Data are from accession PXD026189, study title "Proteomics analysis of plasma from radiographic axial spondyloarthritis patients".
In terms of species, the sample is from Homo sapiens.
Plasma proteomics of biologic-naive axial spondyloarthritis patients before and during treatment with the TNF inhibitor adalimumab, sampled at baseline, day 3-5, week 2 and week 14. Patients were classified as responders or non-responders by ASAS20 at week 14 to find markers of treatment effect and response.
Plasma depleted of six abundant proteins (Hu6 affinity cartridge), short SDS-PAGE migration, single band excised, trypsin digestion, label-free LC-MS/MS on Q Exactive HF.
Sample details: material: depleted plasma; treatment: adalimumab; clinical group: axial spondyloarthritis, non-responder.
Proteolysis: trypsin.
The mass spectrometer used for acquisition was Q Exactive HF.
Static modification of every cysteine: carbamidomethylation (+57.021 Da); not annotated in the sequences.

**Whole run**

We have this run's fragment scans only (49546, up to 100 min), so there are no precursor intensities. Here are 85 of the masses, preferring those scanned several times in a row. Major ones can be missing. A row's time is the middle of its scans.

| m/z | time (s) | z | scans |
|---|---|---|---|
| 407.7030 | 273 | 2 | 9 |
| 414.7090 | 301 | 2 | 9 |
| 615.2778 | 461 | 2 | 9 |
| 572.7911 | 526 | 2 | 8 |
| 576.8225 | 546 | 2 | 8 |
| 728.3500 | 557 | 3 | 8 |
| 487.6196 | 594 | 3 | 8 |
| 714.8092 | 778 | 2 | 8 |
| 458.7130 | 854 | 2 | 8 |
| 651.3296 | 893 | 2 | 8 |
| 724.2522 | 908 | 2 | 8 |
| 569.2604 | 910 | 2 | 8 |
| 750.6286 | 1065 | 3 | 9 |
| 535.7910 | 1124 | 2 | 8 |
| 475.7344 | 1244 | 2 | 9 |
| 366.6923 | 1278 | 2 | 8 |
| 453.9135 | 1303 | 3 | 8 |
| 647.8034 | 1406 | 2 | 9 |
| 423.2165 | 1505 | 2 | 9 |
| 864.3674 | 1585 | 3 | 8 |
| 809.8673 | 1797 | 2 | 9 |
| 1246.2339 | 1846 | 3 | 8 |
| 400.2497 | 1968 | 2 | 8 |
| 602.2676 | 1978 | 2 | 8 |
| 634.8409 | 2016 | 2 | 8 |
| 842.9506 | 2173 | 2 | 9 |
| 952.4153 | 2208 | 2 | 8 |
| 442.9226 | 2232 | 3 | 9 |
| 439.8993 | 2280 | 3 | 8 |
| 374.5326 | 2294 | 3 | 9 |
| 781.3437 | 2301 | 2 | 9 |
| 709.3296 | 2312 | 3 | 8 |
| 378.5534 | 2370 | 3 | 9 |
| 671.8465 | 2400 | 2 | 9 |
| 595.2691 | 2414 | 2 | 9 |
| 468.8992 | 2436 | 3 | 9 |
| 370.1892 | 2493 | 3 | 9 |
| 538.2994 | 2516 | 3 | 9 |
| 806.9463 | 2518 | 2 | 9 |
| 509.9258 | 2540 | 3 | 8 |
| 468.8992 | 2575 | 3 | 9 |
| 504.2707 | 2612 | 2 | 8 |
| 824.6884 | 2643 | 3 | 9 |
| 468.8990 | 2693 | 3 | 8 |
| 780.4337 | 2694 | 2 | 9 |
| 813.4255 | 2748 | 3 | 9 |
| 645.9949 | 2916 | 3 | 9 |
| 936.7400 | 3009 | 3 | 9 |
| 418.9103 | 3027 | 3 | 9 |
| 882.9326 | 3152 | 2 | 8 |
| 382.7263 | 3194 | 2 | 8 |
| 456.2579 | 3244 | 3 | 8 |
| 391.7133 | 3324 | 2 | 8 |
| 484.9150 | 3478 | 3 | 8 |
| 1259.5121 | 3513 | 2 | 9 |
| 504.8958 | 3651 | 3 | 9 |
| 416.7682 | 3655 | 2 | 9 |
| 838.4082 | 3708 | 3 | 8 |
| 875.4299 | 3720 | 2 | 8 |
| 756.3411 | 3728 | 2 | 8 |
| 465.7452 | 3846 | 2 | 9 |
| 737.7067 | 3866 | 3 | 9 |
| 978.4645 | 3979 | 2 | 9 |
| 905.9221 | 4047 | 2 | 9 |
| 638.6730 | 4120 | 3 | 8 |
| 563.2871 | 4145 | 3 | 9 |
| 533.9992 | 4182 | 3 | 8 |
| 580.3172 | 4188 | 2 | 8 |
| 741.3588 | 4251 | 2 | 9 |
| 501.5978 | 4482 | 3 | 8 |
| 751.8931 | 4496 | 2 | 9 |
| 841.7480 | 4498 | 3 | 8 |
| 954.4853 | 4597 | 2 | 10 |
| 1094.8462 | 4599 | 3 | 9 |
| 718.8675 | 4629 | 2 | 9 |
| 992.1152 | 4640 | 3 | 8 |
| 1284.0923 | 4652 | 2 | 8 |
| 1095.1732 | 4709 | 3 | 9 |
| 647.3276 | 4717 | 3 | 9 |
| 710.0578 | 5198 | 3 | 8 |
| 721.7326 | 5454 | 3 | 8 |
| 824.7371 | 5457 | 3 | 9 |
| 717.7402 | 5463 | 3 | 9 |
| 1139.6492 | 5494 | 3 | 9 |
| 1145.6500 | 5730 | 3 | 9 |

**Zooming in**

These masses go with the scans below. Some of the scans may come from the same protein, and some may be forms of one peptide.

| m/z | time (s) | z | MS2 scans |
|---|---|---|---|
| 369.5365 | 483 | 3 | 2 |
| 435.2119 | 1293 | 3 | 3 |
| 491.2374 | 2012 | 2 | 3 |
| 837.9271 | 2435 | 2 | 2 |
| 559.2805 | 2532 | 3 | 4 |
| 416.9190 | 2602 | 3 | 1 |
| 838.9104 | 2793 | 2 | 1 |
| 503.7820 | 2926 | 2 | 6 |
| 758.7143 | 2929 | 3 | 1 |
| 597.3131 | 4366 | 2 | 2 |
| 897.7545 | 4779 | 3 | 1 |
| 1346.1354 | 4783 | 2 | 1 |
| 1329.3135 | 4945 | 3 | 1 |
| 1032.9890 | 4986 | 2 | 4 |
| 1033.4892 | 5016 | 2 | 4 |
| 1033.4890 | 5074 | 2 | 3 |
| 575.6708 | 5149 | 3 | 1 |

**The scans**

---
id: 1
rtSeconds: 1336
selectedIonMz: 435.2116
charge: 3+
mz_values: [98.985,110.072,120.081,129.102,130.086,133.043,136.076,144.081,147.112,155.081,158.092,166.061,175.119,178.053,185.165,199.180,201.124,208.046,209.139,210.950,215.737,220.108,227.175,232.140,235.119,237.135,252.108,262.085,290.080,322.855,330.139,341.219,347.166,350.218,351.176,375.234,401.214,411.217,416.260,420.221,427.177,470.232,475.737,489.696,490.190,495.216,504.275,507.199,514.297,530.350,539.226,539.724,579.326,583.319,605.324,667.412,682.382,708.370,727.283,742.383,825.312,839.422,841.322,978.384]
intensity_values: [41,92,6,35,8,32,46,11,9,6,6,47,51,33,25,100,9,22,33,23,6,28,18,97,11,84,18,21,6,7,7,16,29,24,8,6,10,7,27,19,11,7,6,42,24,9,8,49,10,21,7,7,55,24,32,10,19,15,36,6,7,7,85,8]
Rank 1: LIVHNGYCDGR [99%]
Protein: Retinol-binding protein 4 (RBP4, P02753)
Fragment matches: immonium H (110.072) | immonium C(cam) (133.043) | immonium Y (136.076) | y1-NH3 (158.092) | y1 (175.119) | a2 (199.180) | VH-CO internal (209.139) | b2 (227.175) | y2 (232.140) | VH internal (237.135) | HN internal (252.108) | y3-NH3 (330.139) | y3 (347.166) | IVH internal (350.218) | VHN internal (351.176) | b8-H2O^2+ (470.232) | y8^2+ (489.696) | y4 (507.199) | y9^2+ (539.226) | y9^2+ M+1 (539.724) | y6 (727.283) | y7 (841.322) | y8 (978.384)

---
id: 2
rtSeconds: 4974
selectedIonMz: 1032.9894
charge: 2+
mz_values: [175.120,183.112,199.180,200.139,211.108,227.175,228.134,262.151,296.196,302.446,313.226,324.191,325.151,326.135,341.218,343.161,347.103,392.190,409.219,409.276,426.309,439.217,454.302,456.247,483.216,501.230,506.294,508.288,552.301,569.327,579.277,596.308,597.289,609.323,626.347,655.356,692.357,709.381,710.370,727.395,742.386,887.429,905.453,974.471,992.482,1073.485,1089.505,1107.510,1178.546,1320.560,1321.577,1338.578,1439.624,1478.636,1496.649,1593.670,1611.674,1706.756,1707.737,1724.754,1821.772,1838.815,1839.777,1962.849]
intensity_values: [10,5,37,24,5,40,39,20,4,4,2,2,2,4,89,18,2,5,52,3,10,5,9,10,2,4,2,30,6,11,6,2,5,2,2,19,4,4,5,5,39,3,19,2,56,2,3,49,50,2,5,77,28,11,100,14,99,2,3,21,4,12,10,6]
Rank 1: LLNLDGTCADSYSFVFSR [99%]
Protein: Retinol-binding protein 4 (RBP4, P02753)
Fragment matches: y1 (175.120) | a2 (199.180) | LN-CO internal (200.139) | b2 (227.175) | LN internal (228.134) | y2 (262.151) | a3 (313.226) | b3-NH3 (324.191) | b3 (341.218) | NLD internal (343.161) | CAD internal (347.103) | y3-NH3 (392.190) | y3 (409.219) | a4 (426.309) | b4 (454.302) | LNLD internal (456.247) | y4 (508.288) | b5-NH3 (552.301) | b5 (569.327) | b6-NH3 (609.323) | b6 (626.347) | y5 (655.356) | b7-H2O (709.381) | b7-NH3 (710.370) | b7 (727.395) | y6 (742.386) | b8 (887.429) | y7 (905.453) | y8-H2O (974.471) | y8 (992.482) | b10 (1073.485) | y9-H2O (1089.505) | y9 (1107.510) | y10 (1178.546) | y11-H2O (1320.560) | y11 (1338.578) | y12 (1439.624) | y13-H2O (1478.636) | y13 (1496.649) | y14-H2O (1593.670) | y14 (1611.674) | y15-H2O (1706.756) | y15-NH3 (1707.737) | y15 (1724.754) | y16-NH3 (1821.772) | y16 (1838.815)

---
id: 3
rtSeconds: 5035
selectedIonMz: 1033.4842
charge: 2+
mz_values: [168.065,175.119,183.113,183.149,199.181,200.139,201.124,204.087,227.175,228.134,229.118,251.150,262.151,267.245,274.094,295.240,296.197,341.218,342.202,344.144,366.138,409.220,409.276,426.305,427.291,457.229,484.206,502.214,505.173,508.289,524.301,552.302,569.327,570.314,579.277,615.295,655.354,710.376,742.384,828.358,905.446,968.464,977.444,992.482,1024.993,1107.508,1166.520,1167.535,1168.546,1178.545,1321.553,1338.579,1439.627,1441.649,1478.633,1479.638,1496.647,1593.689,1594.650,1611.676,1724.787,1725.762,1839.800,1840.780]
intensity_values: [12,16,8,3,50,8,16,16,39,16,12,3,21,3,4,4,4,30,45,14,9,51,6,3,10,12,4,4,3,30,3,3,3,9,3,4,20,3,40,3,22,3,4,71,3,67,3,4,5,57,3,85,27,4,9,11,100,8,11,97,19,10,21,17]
Relative to scan 2, the neutral mass is about 0.99 Da heavier. Shared peaks include that scan's y7, y8, y9, y10, y11, y12, y13 and y14. Moved by the same mass: scan 2's b3 to 342.202, b5 to 570.314, y16 to 1839.800.
Rank 1: LLN[Deamidated]LDGTCADSYSFVFSR [95%]
Protein: Retinol-binding protein 4 (RBP4, P02753)
Fragment matches: y1 (175.119) | a2 (199.181) | LN[Deamidated]-CO internal (201.124) | b2 (227.175) | LN[Deamidated] internal (229.118) | y2 (262.151) | b3 (342.202) | N[Deamidated]LD internal (344.144) | y3 (409.220) | LN[Deamidated]LD internal (457.229) | y4 (508.289) | b5-H2O (552.302) | b5 (570.314) | y5 (655.354) | b7-H2O (710.376) | y6 (742.384) | y7 (905.446) | y8 (992.482) | y9 (1107.508) | y10 (1178.545) | y11-NH3 (1321.553) | y11 (1338.579) | y12 (1439.627) | y13-H2O (1478.633) | y13-H2O M+1 (1479.638) | y13 (1496.647) | y14-NH3 (1594.650) | y14 (1611.676) | y16 (1839.800)

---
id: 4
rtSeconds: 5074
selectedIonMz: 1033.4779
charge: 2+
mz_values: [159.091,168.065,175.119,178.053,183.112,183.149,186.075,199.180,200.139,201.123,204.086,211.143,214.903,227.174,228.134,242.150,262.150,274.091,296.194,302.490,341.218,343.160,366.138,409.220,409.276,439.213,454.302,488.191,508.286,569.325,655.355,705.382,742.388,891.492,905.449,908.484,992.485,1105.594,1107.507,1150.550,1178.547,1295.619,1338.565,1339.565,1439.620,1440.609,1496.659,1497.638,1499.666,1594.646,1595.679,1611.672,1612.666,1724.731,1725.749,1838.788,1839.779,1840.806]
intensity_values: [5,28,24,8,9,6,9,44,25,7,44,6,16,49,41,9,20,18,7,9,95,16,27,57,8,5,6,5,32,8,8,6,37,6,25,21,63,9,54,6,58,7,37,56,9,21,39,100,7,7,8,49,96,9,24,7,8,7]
Rank 1: not identified

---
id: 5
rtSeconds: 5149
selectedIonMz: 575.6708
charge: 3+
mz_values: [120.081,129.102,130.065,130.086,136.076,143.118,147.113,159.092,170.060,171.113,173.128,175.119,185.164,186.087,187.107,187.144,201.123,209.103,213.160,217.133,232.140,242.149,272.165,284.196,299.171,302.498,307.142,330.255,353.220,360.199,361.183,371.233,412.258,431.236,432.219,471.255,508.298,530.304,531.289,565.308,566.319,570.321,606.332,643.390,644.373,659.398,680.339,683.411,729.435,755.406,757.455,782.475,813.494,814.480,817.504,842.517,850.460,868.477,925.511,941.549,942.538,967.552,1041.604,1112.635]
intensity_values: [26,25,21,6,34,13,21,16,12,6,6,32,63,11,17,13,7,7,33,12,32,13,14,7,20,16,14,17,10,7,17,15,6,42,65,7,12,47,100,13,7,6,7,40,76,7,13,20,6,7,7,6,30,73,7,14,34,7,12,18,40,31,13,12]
Rank 1: VLSALQAVQGLLVAQ[Deamidated]GR with an M+1 precursor [90%]
Protein: Angiotensinogen (AGT, P01019)
Fragment matches: AV-CO internal (143.118) | AV internal (171.113) | LS-CO internal (173.128) | y1 (175.119) | a2 (185.164) | QG internal (186.087) | LS internal (201.123) | b2 (213.160) | y2 (232.140) | LQ internal (242.149) | GLL internal (284.196) | QAV internal (299.171) | b4-H2O (353.220) | y3 (361.183) | b4 (371.233) | LQAV internal (412.258) | y4 (432.219) | y5 (531.289) | y6 (644.373) | b7 (683.411) | y7 (757.455) | b8 (782.475) | y8 (814.480) | y9-NH3 (925.511) | y9 (942.538) | b10 (967.552) | y10 (1041.604) | y11 (1112.635)

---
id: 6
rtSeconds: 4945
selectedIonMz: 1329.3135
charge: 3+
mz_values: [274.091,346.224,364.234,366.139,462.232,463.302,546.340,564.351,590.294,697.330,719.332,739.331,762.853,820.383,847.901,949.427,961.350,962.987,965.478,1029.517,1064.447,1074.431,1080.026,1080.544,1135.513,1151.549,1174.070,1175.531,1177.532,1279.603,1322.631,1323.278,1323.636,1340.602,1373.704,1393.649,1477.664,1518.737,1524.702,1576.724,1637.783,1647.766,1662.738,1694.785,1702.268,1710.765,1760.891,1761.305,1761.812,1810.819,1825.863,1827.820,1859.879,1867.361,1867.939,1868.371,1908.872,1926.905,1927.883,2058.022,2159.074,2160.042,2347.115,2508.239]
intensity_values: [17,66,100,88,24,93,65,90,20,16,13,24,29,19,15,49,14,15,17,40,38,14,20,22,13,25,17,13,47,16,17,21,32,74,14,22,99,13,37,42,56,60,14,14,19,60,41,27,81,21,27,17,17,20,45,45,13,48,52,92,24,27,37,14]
Rank 1: no reliable match

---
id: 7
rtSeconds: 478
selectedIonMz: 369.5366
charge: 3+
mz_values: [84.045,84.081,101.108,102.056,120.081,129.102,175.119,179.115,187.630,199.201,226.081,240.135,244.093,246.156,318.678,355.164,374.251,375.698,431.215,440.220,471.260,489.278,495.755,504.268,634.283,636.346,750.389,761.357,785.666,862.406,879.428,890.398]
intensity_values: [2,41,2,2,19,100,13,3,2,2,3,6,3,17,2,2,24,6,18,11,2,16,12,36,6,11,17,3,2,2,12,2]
Rank 1: VKENFDKAR [99%]
Protein: Retinol-binding protein 4 (RBP4, P02753)
Fragment matches: immonium E-H2O (84.045) | immonium K-NH3 (84.081) | immonium K (101.108) | immonium E (102.056) | immonium F (120.081) | y1 (175.119) | y3-NH3^2+ (179.115) | y3^2+ (187.630) | EN-H2O internal (226.081) | EN internal (244.093) | y2 (246.156) | y5^2+ (318.678) | y3 (374.251) | y6^2+ (375.698) | y7-H2O^2+ (431.215) | y7^2+ (440.220) | b4 (471.260) | y4 (489.278) | y8-NH3^2+ (495.755) | y8^2+ (504.268) | y5 (636.346) | y6 (750.389) | y7-NH3 (862.406) | y7 (879.428)

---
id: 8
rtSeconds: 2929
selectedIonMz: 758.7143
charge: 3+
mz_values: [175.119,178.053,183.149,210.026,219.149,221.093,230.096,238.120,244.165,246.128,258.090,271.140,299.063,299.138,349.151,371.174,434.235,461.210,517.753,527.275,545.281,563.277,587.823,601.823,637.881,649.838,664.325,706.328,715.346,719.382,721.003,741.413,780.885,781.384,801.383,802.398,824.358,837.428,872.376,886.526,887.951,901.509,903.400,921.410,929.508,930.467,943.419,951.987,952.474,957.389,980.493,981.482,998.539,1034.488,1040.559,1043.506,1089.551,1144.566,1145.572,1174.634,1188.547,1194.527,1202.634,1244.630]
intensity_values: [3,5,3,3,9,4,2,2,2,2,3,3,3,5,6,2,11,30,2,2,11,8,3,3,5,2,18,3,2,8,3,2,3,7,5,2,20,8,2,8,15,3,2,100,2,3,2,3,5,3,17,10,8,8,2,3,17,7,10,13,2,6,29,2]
Rank 1: none found

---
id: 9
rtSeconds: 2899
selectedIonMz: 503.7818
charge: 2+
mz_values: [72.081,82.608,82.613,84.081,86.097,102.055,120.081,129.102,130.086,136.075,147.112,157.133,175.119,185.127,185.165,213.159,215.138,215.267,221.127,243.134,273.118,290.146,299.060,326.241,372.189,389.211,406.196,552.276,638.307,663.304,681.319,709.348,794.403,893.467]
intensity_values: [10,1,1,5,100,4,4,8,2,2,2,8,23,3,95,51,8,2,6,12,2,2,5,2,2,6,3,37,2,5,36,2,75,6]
Rank 1: IVIEYVDR [99%]
Protein: Complement factor I (CFI, P05156)
Fragment matches: immonium V (72.081) | immonium L/I (86.097) | immonium E (102.055) | immonium Y (136.075) | y1 (175.119) | a2 (185.165) | b2 (213.159) | IE-CO internal (215.138) | IE internal (243.134) | y2-NH3 (273.118) | y2 (290.146) | b3 (326.241) | y3-NH3 (372.189) | y3 (389.211) | IEY internal (406.196) | y4 (552.276) | y5-H2O (663.304) | y5 (681.319) | y6 (794.403) | y7 (893.467)

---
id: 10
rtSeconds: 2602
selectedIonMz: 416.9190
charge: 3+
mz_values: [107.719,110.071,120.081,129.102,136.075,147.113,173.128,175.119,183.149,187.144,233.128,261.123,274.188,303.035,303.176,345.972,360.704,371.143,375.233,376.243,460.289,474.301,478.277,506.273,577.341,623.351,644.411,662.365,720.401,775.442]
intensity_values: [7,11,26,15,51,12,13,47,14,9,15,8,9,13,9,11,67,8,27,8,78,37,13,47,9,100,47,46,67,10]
Rank 1: RVSYVGLVTVR [99%]
Protein: IgGFc-binding protein (FCGBP, Q9Y6R7)
Fragment matches: b2-NH3^2+ (120.081) | immonium Y (136.075) | y1 (175.119) | y2 (274.188) | b5^2+ (303.176) | y3 (375.233) | y4 (474.301) | a4 (478.277) | b4 (506.273) | y6 (644.411) | b6 (662.365) | b7 (775.442)

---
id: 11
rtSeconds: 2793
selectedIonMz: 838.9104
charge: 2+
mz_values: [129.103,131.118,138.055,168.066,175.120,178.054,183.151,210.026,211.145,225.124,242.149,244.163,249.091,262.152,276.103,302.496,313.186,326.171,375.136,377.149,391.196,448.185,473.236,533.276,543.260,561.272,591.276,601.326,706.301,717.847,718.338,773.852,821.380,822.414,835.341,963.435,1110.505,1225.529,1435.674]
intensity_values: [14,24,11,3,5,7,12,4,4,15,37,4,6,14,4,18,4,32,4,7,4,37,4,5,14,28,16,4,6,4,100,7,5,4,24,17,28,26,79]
Rank 1: LQPLDFKEN[Deamidated]AEQ[Deamidated]SR [99%]
Protein: Antithrombin-III (SERPINC1, P01008)
Fragment matches: y1 (175.120) | PL-CO internal (183.151) | PL internal (211.145) | b2-NH3 (225.124) | b2 (242.149) | y2 (262.152) | PLD internal (326.171) | y3 (391.196) | PLDF internal (473.236) | y5 (591.276) | y6 (706.301) | y12^2+ (718.338) | y13-NH3^2+ (773.852) | y7 (835.341) | y8 (963.435) | y9 (1110.505) | y10 (1225.529) | y12 (1435.674)

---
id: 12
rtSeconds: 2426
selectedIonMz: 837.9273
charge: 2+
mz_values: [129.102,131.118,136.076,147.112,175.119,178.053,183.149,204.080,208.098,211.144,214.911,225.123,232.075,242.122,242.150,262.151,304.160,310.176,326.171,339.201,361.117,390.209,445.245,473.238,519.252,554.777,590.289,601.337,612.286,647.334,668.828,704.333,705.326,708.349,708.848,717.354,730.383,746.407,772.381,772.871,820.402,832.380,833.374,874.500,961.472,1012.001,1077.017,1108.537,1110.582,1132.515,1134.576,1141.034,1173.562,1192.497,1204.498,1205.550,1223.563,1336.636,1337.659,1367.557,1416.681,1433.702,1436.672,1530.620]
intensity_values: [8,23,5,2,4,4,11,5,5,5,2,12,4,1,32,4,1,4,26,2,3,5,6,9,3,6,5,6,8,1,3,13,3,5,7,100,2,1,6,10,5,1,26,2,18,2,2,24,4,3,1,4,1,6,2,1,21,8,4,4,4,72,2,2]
Against scan 11, this peptide measures about 1.97 Da lighter. Recurring here: scan 11's b2, y1 and y2. Shifted by that mass: scan 11's y6 to 704.333, y7 to 833.374, y8 to 961.472, y9 to 1108.537, y10 to 1223.563.
Rank 1: LQPLDFKENAEQSR [99%]
Protein: Antithrombin-III (SERPINC1, P01008)
Fragment matches: y1 (175.119) | PL-CO internal (183.149) | PL internal (211.144) | b2-NH3 (225.123) | b2 (242.150) | y2 (262.151) | PLD internal (326.171) | b3 (339.201) | y3 (390.209) | PLDF internal (473.238) | y4 (519.252) | y9^2+ (554.777) | y5 (590.289) | PLDFK internal (601.337) | y10^2+ (612.286) | y11^2+ (668.828) | y6 (704.333) | y12-H2O^2+ (708.349) | y12-H2O^2+ M+1 (708.848) | y12^2+ (717.354) | y13-H2O^2+ (772.381) | y13-NH3^2+ (772.871) | y7 (833.374) | y8 (961.472) | y9 (1108.537) | y10-H2O (1205.550) | y10 (1223.563) | y12-NH3 (1416.681) | y12 (1433.702)

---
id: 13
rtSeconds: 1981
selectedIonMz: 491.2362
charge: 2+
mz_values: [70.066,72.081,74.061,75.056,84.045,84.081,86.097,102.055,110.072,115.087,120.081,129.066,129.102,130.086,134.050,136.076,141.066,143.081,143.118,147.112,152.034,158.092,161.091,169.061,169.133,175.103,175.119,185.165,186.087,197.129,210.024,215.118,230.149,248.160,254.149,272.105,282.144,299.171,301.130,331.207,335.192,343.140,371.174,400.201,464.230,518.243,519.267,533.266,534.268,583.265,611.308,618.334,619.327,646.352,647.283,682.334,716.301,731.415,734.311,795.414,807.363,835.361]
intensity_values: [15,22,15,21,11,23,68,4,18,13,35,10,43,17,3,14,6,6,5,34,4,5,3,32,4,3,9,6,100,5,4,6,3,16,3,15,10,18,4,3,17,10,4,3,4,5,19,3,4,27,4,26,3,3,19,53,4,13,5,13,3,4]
Rank 1: KQM[Oxidation]NSETK [40%]
Protein: Rotatin (RTTN, Q86VV8), if the peptide is right
Fragment matches: immonium T (74.061) | immonium E-H2O (84.045) | immonium K-NH3 (84.081) | immonium E (102.055) | y1-H2O (129.102) | y1-NH3 (130.086) | y1 (147.112) | y2-H2O (230.149) | y2 (248.160) | y4 (464.230) | b4 (518.243) | b6-H2O (716.301) | b6 (734.311) | a7 (807.363) | b7 (835.361)

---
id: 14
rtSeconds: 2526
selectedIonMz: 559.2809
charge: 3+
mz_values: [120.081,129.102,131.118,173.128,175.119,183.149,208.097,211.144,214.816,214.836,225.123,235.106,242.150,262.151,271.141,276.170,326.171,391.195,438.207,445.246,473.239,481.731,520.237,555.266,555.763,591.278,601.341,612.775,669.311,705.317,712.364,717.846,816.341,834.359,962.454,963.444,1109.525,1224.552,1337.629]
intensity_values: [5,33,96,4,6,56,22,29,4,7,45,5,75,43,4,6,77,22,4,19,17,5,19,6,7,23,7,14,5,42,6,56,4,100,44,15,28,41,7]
Compared with scan 11, this peptide measures about 0.99 Da lighter. The peaks in common include that scan's b2, y1, y2, y3 and y5. Moved by the same mass: scan 11's y6 to 705.317, y7 to 834.359, y8 to 962.454, y9 to 1109.525, y10 to 1224.552.
Rank 1: LQPLDFKENAEQ[Deamidated]SR [99%]
Protein: Antithrombin-III (SERPINC1, P01008)
Fragment matches: immonium F (120.081) | y1 (175.119) | PL-CO internal (183.149) | PL internal (211.144) | b2-NH3 (225.123) | b2 (242.150) | y2 (262.151) | FK internal (276.170) | PLD internal (326.171) | y3 (391.195) | PLDF internal (473.239) | y8^2+ (481.731) | y4 (520.237) | y9^2+ (555.266) | y9^2+ M+1 (555.763) | y5 (591.278) | y10^2+ (612.775) | y6 (705.317) | y12^2+ (717.846) | y7-H2O (816.341) | y7 (834.359) | y8 (962.454) | y9 (1109.525) | y10 (1224.552) | y11 (1337.629)

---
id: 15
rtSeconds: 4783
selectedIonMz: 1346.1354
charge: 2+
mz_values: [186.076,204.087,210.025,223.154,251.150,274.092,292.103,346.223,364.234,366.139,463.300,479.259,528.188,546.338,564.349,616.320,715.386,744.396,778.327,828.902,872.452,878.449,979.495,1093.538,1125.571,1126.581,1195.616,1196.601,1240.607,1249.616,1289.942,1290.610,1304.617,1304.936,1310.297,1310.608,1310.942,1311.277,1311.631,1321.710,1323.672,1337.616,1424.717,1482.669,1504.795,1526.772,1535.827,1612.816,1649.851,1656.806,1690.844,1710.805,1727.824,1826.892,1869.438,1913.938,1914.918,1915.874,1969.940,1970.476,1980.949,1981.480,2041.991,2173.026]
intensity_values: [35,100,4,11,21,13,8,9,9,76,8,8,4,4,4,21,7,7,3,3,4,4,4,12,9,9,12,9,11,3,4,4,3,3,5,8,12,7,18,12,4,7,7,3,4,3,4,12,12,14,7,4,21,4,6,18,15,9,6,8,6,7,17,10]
Rank 1: TGCSLMGASVDSTLAFNTYVHFQGK [99%]
Protein: Angiotensinogen (AGT, P01019)
Fragment matches: y4 (479.259) | y5 (616.320) | y6 (715.386) | b8 (778.327) | y7 (878.449) | y8 (979.495) | y9 (1093.538) | y10 (1240.607) | y11 (1311.631) | precursor-NH3^2+ (1337.616) | y12 (1424.717) | y14 (1612.816) | y15-NH3 (1710.805) | y15 (1727.824) | y16 (1826.892) | y17 (1913.938) | y19 (2041.991) | y20 (2173.026)

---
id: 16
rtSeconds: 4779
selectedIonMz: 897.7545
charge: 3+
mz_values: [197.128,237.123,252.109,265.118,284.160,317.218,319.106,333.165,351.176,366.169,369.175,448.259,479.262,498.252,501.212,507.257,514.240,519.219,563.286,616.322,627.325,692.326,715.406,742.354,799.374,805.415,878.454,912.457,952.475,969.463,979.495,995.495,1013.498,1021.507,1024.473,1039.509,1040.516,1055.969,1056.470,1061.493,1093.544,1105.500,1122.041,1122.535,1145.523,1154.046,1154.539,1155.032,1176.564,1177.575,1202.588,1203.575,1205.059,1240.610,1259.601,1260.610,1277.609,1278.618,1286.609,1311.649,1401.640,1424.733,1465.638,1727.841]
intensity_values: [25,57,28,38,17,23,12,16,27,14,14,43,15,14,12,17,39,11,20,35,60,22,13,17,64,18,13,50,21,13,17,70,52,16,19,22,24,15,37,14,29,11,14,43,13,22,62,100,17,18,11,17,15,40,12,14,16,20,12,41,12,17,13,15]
Same neutral mass as scan 15, at another charge and at about the same time. Shared peaks include scan 15's y5, y7, y8, y9, y10, y11, y12 and y15.
Rank 1: TGCSLMGASVDSTLAFNTYVHFQGK [99%]
Protein: Angiotensinogen (AGT, P01019)
Fragment matches: b3 (319.106) | y4 (479.262) | b5-H2O (501.212) | b5 (519.219) | y5 (616.322) | y7 (878.454) | y8 (979.495) | y19^2+ (1021.507) | y9 (1093.544) | y10 (1240.610) | y24-H2O^2+ (1286.609) | y11 (1311.649) | y12 (1424.733) | y15 (1727.841)

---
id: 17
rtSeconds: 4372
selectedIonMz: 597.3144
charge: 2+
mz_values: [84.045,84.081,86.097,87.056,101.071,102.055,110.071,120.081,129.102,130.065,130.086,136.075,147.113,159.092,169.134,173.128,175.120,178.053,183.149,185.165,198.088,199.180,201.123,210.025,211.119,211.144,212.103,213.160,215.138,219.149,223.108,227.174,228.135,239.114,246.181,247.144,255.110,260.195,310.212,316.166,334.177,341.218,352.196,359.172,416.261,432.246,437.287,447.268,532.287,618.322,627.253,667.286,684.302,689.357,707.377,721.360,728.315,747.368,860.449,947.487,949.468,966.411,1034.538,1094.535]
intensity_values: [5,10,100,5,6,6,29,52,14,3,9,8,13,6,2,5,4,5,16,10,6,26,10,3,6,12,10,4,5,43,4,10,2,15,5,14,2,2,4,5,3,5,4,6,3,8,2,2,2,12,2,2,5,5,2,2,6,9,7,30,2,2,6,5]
Rank 1: VFSLQ[Deamidated]WGEVK [99%]
Protein: Complement factor I (CFI, P05156)
Fragment matches: immonium E-H2O (84.045) | immonium K-NH3 (84.081) | immonium L/I (86.097) | immonium E (102.055) | immonium F (120.081) | y1-H2O (129.102) | y1-NH3 (130.086) | y1 (147.113) | immonium W (159.092) | SL-CO internal (173.128) | SL internal (201.123) | a2 (219.149) | y2 (246.181) | b2 (247.144) | b3-H2O (316.166) | b3 (334.177) | y4 (432.246) | b4 (447.268) | y5 (618.322) | y6 (747.368) | y7 (860.449) | y8 (947.487) | y9 (1094.535)

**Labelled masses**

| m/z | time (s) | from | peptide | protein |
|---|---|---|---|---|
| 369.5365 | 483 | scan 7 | VKENFDKAR | RBP4 |
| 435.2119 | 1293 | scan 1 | LIVHNGYCDGR | RBP4 |
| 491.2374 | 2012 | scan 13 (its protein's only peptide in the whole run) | KQM[Oxidation]NSETK (only a guess) | RTTN, if the peptide is right (rests on one peptide) |
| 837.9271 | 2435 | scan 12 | LQPLDFKENAEQSR | SERPINC1 |
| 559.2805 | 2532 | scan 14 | LQPLDFKENAEQ[Deamidated]SR | SERPINC1 |
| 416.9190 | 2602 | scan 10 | RVSYVGLVTVR | FCGBP |
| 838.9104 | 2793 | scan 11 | LQPLDFKEN[Deamidated]AEQ[Deamidated]SR | SERPINC1 |
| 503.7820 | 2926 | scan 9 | IVIEYVDR | CFI |
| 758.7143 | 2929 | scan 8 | not assigned | - |
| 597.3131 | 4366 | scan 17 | VFSLQ[Deamidated]WGEVK | CFI |
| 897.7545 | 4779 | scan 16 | TGCSLMGASVDSTLAFNTYVHFQGK | AGT |
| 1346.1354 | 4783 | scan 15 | TGCSLMGASVDSTLAFNTYVHFQGK | AGT |
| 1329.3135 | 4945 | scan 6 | not assigned | - |
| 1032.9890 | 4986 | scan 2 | LLNLDGTCADSYSFVFSR | RBP4 |
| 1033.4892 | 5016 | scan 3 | LLN[Deamidated]LDGTCADSYSFVFSR | RBP4 |
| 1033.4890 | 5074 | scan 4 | not assigned | - |
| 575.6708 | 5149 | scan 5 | VLSALQAVQGLLVAQ[Deamidated]GR with an M+1 precursor | AGT |

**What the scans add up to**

- Scans 1, 2, 3 and 7: 3 peptides of Retinol-binding protein 4 (RBP4, P02753). These scans cover residues 29-37, 140-157 and 185-195 of its 201 residues.
- Scans 5, 15 and 16: 2 peptides of Angiotensinogen (AGT, P01019). These scans cover residues 171-187 and 254-278 of its 476 residues.
- Scans 9 and 17: 2 peptides of Complement factor I (CFI, P05156). These scans cover residues 407-414 and 481-490 of its 583 residues.